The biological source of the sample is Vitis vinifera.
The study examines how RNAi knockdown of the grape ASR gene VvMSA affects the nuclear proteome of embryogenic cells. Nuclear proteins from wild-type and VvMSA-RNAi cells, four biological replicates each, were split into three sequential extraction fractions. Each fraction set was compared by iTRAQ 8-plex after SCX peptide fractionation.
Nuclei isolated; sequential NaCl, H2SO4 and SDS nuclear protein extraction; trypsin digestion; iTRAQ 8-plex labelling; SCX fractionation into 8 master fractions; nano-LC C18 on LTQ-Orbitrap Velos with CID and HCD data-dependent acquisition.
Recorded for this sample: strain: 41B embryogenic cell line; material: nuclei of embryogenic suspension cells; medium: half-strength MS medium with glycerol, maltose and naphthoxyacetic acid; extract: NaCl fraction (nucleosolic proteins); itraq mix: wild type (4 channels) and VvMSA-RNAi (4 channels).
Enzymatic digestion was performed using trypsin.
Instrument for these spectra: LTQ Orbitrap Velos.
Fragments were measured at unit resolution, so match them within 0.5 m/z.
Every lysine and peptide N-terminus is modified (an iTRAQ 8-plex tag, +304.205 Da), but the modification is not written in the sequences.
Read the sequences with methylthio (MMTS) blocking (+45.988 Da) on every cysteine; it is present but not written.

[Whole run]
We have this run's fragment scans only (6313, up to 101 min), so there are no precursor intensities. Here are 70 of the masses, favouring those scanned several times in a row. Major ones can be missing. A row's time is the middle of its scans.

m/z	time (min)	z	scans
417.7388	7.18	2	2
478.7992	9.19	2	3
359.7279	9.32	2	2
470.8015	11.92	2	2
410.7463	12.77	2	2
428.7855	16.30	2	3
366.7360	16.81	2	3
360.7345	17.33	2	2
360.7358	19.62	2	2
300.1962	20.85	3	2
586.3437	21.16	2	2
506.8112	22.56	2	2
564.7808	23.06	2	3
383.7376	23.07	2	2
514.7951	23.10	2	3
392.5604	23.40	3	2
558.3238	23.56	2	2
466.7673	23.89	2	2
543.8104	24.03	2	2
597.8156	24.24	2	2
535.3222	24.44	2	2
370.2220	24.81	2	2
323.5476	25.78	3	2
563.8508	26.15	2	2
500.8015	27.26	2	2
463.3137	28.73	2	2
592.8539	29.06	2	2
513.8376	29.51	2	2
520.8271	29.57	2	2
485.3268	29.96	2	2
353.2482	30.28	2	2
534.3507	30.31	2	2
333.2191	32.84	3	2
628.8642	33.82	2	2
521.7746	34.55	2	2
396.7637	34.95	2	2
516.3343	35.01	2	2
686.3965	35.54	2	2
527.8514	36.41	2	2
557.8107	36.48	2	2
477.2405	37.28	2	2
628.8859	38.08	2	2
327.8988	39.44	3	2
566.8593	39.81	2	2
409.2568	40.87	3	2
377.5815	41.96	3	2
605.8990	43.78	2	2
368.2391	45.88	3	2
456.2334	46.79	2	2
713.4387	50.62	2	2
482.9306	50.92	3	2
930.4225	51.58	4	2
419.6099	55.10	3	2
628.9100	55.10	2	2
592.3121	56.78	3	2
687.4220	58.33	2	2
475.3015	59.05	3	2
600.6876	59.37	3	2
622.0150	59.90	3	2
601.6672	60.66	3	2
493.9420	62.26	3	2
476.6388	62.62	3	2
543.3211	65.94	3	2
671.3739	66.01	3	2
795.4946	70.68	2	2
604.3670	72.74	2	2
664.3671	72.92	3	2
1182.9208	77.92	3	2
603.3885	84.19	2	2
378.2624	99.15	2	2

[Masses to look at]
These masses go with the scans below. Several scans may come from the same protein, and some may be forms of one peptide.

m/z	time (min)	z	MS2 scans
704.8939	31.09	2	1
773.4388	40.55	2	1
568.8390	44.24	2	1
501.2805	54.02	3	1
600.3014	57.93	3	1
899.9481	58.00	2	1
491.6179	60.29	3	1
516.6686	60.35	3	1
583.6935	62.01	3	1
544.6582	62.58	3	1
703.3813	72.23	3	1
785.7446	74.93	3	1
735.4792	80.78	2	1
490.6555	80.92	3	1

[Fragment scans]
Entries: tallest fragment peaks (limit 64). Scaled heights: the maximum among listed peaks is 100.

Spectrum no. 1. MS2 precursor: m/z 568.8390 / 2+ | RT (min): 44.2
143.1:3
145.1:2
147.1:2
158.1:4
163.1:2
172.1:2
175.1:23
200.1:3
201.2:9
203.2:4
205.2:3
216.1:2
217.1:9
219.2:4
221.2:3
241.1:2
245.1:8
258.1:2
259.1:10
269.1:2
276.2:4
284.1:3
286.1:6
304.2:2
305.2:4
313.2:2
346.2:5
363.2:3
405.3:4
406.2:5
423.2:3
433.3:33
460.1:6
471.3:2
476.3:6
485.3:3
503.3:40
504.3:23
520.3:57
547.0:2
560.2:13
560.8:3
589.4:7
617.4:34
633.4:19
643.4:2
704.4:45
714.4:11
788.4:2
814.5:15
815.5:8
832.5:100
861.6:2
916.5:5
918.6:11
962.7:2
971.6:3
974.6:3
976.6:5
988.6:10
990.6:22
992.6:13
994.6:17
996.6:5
Candidates:
1. QAIPFTR: very strong, 98%
From: 60S ribosomal protein L17-2 (RPL17B_8, A0A438CMV5)
Labelled peaks: y1-NH3 (158.1), y1 (175.1), y2-H2O (258.1), y2-NH3 (259.1), y2 (276.2), y3-NH3 (406.2), y3 (423.2), b1 (433.3), a2 (476.3), y4-NH3 (503.3), b2 (504.3), y4 (520.3), a3 (589.4), b3 (617.4), y5 (633.4), y6 (704.4), b4 (714.4), b5 (861.6)

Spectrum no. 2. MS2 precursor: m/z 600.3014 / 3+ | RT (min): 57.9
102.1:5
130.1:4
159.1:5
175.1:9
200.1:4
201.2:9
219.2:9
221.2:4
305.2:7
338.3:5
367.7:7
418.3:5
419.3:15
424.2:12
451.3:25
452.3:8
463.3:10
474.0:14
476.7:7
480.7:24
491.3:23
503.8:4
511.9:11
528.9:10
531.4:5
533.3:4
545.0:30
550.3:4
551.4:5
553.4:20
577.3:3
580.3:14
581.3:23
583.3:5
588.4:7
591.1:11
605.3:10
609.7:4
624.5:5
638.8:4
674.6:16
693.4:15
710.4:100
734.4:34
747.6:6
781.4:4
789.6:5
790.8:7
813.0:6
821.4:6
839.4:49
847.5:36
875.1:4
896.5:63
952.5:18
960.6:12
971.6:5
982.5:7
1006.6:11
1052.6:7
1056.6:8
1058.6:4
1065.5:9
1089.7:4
Candidates:
1. NWELIEEENYR: very strong, 99%
From: Putative inactive histone-lysine N-methyltransferase SUVR2 (SUVR2_0, A0A438F0R0)
Labelled peaks: Imm-W (159.1), y1 (175.1), y2 (338.3), b1 (419.3), y3 (452.3), y7²⁺ (476.7), b5²⁺ (480.7), y8²⁺ (533.3), a2 (577.3), y4 (581.3), b2-NH3 (588.4), b2 (605.3), b8²⁺ (674.6), y5 (710.4), b3 (734.4), b10²⁺ (813.0), y6-H2O (821.4), y6 (839.4), b4 (847.5), y7 (952.5), b5 (960.6), y8 (1065.5), b6 (1089.7)

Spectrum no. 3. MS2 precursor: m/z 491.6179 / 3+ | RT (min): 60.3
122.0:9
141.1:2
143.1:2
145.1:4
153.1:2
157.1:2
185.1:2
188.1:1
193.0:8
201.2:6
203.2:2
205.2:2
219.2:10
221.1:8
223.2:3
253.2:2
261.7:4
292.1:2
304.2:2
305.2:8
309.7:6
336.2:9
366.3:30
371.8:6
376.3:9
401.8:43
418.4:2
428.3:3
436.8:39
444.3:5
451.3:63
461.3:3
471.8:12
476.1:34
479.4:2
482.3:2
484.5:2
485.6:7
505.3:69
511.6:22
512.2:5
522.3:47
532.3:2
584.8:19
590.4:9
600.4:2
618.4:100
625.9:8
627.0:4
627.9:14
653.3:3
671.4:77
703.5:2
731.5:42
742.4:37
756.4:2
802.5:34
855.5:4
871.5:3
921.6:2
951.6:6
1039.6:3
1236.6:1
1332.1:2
Candidates:
1. AEILACAK: very strong, 99%
From: Putative rRNA methyltransferase (spb1_1, A0A438JT95)
Labelled peaks: y2²⁺ (261.7), b3²⁺ (309.7), y3²⁺ (336.2), b4²⁺ (366.3), y4²⁺ (371.8), b1 (376.3), b5²⁺ (401.8), y5²⁺ (428.3), y1 (451.3), b6²⁺ (476.1), b2 (505.3), b7²⁺ (511.6), y2 (522.3), a3 (590.4), b3 (618.4), y3-H2O (653.3), y3 (671.4), b4 (731.5), y4 (742.4), b5 (802.5), y5 (855.5)

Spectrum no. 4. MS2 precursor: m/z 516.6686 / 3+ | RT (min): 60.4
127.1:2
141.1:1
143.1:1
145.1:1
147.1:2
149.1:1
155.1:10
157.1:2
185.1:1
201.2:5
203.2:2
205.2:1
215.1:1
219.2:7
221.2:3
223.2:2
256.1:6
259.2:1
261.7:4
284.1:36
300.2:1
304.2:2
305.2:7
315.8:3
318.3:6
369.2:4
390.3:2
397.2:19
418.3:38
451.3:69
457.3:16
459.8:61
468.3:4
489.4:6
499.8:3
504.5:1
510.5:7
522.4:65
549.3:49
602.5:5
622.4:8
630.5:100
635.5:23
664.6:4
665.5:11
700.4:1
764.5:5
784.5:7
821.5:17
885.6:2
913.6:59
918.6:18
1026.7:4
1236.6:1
Candidates:
1. LVLPGELAK: very strong, 99%
From: Histone H2B (HIS2B_5, A0A438DUV8)
Labelled peaks: y2²⁺ (261.7), b3²⁺ (315.8), y3²⁺ (318.3), a1 (390.3), b1 (418.3), y1 (451.3), b6²⁺ (457.3), y6²⁺ (459.8), a2 (489.4), y2 (522.4), b8²⁺ (549.3), a3 (602.5), b3 (630.5), y3 (635.5), y4 (764.5), b5 (784.5), y5 (821.5), b6 (913.6), y6 (918.6), b7 (1026.7)

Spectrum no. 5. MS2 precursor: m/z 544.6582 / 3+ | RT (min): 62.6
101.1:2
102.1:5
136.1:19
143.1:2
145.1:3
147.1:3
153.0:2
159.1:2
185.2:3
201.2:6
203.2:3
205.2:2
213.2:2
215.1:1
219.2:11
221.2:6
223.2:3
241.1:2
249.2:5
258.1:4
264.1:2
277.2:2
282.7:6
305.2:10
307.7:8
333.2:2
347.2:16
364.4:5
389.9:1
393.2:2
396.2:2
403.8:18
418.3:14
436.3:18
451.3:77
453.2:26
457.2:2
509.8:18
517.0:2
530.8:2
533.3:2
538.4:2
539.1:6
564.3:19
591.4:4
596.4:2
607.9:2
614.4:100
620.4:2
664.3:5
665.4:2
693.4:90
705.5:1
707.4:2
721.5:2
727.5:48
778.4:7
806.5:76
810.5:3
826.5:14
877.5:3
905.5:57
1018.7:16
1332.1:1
Candidates:
1. MQELVLYK: very strong, 99%
From: EF-hand domain-containing protein (VITISV_041591, A5AJ54)
Labelled peaks: Imm-Y (136.1), b2²⁺ (282.7), y2²⁺ (307.7), b3²⁺ (347.2), y3²⁺ (364.4), b4²⁺ (403.8), b1 (436.3), y1 (451.3), b5²⁺ (453.2), b6²⁺ (509.8), b2 (564.3), b7²⁺ (591.4), y2-H2O (596.4), y2 (614.4), b3 (693.4), y3 (727.5), b4 (806.5), y4 (826.5), b5 (905.5), b6 (1018.7)

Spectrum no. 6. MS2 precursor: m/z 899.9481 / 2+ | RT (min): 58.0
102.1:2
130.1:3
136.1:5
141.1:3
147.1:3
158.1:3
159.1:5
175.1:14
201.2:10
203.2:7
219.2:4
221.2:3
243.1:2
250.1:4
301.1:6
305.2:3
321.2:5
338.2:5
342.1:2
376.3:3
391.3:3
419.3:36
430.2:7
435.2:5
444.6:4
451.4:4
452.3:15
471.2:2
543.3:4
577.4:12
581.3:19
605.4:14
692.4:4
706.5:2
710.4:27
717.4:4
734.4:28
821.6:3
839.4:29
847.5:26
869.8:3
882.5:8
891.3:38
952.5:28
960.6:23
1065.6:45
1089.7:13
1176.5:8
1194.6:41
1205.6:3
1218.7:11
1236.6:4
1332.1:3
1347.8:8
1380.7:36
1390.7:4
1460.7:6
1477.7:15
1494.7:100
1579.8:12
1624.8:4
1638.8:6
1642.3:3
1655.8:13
The same neutral mass as scan 2, at another charge and at about the same time. Recurring here: scan 2's y1, y2, y3, y4, y5, y6, y7 and y8.
Candidates:
1. NWELIEEENYR: very strong, 99%
From: Putative inactive histone-lysine N-methyltransferase SUVR2 (SUVR2_0, A0A438F0R0)
Labelled peaks: Imm-Y (136.1), y1-NH3 (158.1), Imm-W (159.1), y1 (175.1), y2-NH3 (321.2), y2 (338.2), a1 (391.3), b1 (419.3), y3-NH3 (435.2), y3 (452.3), a2 (577.4), y4 (581.3), b2 (605.4), y5-H2O (692.4), a3 (706.5), y5 (710.4), b3-NH3 (717.4), b3 (734.4), y6 (839.4), b4 (847.5), p-H2O²⁺ (891.3), y7 (952.5), b5 (960.6), y8 (1065.6), b6 (1089.7), y9-H2O (1176.5), y9 (1194.6), b7 (1218.7), b8 (1347.8), y10 (1380.7), b10 (1624.8)

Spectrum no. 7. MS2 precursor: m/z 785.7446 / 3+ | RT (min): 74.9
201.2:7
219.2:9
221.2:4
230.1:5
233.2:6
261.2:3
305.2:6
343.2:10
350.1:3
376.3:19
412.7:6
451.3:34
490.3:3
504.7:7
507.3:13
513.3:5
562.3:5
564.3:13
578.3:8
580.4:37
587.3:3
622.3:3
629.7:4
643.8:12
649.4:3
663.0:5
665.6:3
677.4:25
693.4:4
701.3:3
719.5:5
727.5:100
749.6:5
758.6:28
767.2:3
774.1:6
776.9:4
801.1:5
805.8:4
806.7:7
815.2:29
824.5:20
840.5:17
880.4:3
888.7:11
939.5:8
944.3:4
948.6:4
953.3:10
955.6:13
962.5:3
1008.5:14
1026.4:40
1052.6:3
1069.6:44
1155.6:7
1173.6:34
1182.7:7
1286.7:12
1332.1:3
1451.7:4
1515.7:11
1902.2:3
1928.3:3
Candidates:
1. AMGIM[Oxidation]N[Deamidated]SFINDIFEK: very strong, 99%
From: Histone H2B (HIS2B_5, A0A438DUV8)
Labelled peaks: b1 (376.3), y1 (451.3), b7-H2O²⁺ (504.7), b2 (507.3), y2-H2O (562.3), b3 (564.3), b8-H2O²⁺ (578.3), y2 (580.4), b8²⁺ (587.3), b9²⁺ (643.8), a4 (649.4), y8²⁺ (665.6), b4 (677.4), y3 (727.5), b11²⁺ (758.6), b12²⁺ (815.2), b5 (824.5), y4 (840.5), b13²⁺ (888.7), b6 (939.5), b14²⁺ (953.3), y5 (955.6), b7-H2O (1008.5), b7 (1026.4), y6-NH3 (1052.6), y6 (1069.6), b8-H2O (1155.6), b8 (1173.6), y7 (1182.7), b9 (1286.7), b11 (1515.7)

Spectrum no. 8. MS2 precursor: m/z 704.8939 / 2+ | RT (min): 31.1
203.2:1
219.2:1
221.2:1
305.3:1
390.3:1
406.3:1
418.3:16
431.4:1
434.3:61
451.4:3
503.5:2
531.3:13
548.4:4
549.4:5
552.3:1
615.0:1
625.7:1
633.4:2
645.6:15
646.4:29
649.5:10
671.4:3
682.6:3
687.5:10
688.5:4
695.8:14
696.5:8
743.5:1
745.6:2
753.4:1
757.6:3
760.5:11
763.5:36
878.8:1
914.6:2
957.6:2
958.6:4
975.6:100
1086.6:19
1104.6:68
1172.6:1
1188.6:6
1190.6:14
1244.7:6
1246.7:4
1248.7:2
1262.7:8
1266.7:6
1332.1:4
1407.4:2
Candidates:
1. EPDNPTK: very strong, 99%
From: 60S ribosomal protein L17-2 (RPL17B_8, A0A438CMV5)
Labelled peaks: a1 (406.3), b1 (434.3), y1 (451.4), a2 (503.5), b2 (531.3), b3 (646.4), y3 (649.5), p-H2O²⁺ (695.8), b4 (760.5), y4 (763.5), y6-H2O (957.6), y6 (975.6)

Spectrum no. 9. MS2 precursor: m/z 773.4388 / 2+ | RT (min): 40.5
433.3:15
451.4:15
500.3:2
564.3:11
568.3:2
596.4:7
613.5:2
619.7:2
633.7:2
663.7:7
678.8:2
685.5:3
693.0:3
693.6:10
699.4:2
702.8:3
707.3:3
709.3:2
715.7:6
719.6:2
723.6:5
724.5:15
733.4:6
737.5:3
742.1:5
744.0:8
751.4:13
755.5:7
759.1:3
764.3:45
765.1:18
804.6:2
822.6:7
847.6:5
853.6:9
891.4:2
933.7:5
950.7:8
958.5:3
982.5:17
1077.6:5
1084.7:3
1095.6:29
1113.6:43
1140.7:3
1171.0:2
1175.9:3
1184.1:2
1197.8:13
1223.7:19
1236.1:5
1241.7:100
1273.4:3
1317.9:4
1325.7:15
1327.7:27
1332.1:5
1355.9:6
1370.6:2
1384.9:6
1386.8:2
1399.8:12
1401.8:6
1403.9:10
Candidates:
1. QYQEELK: very strong, 98%
From: SART-1 family protein DOT2 (VitviT2T_017158, A0ABY9CVJ8)
Labelled peaks: b1 (433.3), y1 (451.4), y2 (564.3), a2 (568.3), b2 (596.4), y3 (693.6), b3 (724.5), p-H2O²⁺ (764.3), y4-H2O (804.6), y4 (822.6), b4 (853.6), y5-NH3 (933.7), y5 (950.7), b5 (982.5), b6-H2O (1077.6), b6 (1095.6), y6 (1113.6)

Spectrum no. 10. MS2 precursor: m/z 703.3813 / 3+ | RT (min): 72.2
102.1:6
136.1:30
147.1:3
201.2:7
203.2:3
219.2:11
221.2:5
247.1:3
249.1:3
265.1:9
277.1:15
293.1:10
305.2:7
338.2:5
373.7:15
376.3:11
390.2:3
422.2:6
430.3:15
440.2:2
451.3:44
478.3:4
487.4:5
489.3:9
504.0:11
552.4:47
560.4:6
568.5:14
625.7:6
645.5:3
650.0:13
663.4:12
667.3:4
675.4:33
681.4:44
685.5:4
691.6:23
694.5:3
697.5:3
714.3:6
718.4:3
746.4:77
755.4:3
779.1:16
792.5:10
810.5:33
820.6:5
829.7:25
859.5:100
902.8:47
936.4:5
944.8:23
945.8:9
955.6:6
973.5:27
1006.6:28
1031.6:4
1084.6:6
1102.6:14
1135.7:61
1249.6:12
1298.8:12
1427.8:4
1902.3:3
Candidates:
1. ALADAIFEYEETK: very strong, 99%
From: Putative inactive histone-lysine N-methyltransferase SUVR2 (SUVR2_0, A0A438F0R0)
Labelled peaks: Imm-Y (136.1), y2²⁺ (277.1), b4²⁺ (338.2), b5²⁺ (373.7), b1 (376.3), b6²⁺ (430.3), y1 (451.3), y5²⁺ (487.4), b2 (489.3), b7²⁺ (504.0), y2 (552.4), b3 (560.4), b8²⁺ (568.5), y7²⁺ (625.7), b9²⁺ (650.0), y3-H2O (663.4), b4 (675.4), y3 (681.4), p-H2O³⁺ (697.5), b10²⁺ (714.3), a5 (718.4), b5 (746.4), b11²⁺ (779.1), y4-H2O (792.5), y4 (810.5), b12-H2O²⁺ (820.6), b12²⁺ (829.7), b6 (859.5), y5-H2O (955.6), y5 (973.5), b7 (1006.6), y6-H2O (1084.6), y6 (1102.6), b8 (1135.7), y7 (1249.6), b9 (1298.8), b10 (1427.8)

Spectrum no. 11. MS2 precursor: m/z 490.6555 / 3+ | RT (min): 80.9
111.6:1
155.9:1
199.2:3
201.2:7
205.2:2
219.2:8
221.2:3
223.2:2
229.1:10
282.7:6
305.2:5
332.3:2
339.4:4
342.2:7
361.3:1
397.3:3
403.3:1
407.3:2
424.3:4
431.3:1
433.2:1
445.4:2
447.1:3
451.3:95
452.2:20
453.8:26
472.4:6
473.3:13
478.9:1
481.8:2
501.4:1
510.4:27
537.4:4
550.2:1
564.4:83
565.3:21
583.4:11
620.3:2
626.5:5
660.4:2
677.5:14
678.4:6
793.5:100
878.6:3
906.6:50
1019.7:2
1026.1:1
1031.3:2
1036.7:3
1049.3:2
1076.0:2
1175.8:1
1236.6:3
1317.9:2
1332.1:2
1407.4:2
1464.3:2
Candidates:
1. FILDLLK: very strong, 99%
From: a variant or close relative of 60S ribosomal protein L17-2 (RPL17B_8, A0A438CMV5)
Labelled peaks: y2²⁺ (282.7), y3²⁺ (339.4), a1 (424.3), y1 (451.3), a2 (537.4), y2 (564.4), y3 (677.5), b4 (793.5), a5 (878.6), b5 (906.6), b6 (1019.7)

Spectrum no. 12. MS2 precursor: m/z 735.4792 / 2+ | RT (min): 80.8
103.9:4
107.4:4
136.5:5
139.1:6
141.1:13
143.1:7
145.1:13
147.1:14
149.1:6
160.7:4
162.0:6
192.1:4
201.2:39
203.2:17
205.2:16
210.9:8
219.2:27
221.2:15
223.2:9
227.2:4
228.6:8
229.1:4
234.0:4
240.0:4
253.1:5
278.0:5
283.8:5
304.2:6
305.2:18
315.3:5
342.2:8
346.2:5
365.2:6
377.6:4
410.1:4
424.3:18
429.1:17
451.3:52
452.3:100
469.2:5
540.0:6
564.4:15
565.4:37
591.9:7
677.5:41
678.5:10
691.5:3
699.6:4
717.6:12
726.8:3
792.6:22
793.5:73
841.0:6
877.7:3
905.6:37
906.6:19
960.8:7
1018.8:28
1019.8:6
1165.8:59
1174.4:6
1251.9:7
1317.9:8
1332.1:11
Same neutral mass as scan 11, at another charge and at about the same time. Recurring here: scan 11's b4, y1, y2 and y3.
Candidates:
1. FILDLLK: very strong, 99%
From: a variant or close relative of 60S ribosomal protein L17-2 (RPL17B_8, A0A438CMV5)
Labelled peaks: a1 (424.3), y1 (451.3), b1 (452.3), y2 (564.4), b2 (565.4), y3 (677.5), b3 (678.5), y4 (792.6), b4 (793.5), y5 (905.6), y6 (1018.8)

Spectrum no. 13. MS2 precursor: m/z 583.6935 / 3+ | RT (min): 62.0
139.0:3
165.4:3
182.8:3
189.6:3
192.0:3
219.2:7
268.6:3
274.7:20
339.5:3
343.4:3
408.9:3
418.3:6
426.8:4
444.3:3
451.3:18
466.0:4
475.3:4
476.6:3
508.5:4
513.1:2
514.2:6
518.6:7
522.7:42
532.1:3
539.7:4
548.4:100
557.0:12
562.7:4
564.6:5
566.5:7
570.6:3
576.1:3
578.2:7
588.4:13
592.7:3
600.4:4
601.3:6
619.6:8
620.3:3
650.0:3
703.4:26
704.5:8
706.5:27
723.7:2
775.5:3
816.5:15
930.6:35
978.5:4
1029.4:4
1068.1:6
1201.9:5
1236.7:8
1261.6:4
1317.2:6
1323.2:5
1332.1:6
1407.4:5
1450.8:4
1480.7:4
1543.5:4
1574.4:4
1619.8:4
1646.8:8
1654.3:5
Candidates:
1. GLIDLNISAPK: very strong, 98%
From: ENTH domain-containing protein (VitviT2T_004388, A0ABY9BQX5)
Labelled peaks: y2²⁺ (274.7), b5²⁺ (408.9), y1 (451.3), b6²⁺ (466.0), b2 (475.3), b7²⁺ (522.7), y2 (548.4), b8-H2O²⁺ (557.0), b3 (588.4), y3 (619.6), b10²⁺ (650.0), b4 (703.4), b4 13C (704.5), y4 (706.5), b5 (816.5), b6 (930.6)

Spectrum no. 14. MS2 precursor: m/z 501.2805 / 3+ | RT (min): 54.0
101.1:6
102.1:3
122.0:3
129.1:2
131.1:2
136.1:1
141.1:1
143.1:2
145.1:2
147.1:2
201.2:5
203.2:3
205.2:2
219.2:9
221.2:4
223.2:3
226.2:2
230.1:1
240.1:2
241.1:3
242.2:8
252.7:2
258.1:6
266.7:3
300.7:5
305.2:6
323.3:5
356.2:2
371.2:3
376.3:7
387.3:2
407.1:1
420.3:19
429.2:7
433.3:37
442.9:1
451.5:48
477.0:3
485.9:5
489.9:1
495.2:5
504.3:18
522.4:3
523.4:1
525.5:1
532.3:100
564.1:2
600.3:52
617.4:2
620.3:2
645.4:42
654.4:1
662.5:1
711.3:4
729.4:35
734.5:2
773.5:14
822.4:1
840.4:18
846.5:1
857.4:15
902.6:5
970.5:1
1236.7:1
Candidates:
1. AGVIQECK: very strong, 99%
From: 30S ribosomal protein S21, chloroplastic (VitviT2T_022226, A0ABY9D9Y2)
Labelled peaks: b3²⁺ (266.7), y2²⁺ (300.7), b4²⁺ (323.3), b1 (376.3), b5²⁺ (387.3), y4-H2O²⁺ (420.3), y4²⁺ (429.2), b2 (433.3), y1 (451.5), y5²⁺ (485.9), a3 (504.3), b3 (532.3), y2 (600.3), b4 (645.4), y3-H2O (711.3), y3 (729.4), b5 (773.5), y4-NH3 (840.4), y4 (857.4), b6 (902.6), y5 (970.5)

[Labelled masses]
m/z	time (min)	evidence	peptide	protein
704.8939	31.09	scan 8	EPDNPTK	60S ribosomal protein L17-2 (A0A438CMV5)
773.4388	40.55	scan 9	QYQEELK	SART-1 family protein DOT2 (A0ABY9CVJ8)
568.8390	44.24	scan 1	QAIPFTR	60S ribosomal protein L17-2 (A0A438CMV5)
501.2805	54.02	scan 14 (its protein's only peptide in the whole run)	AGVIQECK	30S ribosomal protein S21, chloroplastic (A0ABY9D9Y2) (rests on one peptide)
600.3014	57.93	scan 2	NWELIEEENYR	Putative inactive histone-lysine N-methyltransferase SUVR2 (A0A438F0R0)
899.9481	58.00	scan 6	NWELIEEENYR	Putative inactive histone-lysine N-methyltransferase SUVR2 (A0A438F0R0)
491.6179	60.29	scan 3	AEILACAK	Putative rRNA methyltransferase (A0A438JT95)
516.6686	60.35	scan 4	LVLPGELAK	Histone H2B (A0A438DUV8)
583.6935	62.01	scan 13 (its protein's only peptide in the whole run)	GLIDLNISAPK	ENTH domain-containing protein (A0ABY9BQX5) (rests on one peptide)
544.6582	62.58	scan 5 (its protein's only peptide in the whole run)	MQELVLYK	EF-hand domain-containing protein (A5AJ54) (rests on one peptide)
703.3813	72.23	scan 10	ALADAIFEYEETK	Putative inactive histone-lysine N-methyltransferase SUVR2 (A0A438F0R0)
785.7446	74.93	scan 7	AMGIM[Oxidation]N[Deamidated]SFINDIFEK	Histone H2B (A0A438DUV8)
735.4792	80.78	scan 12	FILDLLK	a variant or close relative of 60S ribosomal protein L17-2 (A0A438CMV5)
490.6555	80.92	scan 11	FILDLLK	a variant or close relative of 60S ribosomal protein L17-2 (A0A438CMV5)

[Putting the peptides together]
- Scans 1, 8, 11 and 12: 3 peptides of 60S ribosomal protein L17-2 (RPL17B_8, A0A438CMV5) or of its close relatives.
- Scans 2, 6 and 10: 2 peptides of Putative inactive histone-lysine N-methyltransferase SUVR2 (SUVR2_0, A0A438F0R0). These scans cover residues 38-61 of its 1297 residues.
- Scans 4 and 7: 2 peptides of Histone H2B (HIS2B_5, A0A438DUV8). These scans cover residues 79-93 and 121-129 of its 400 residues.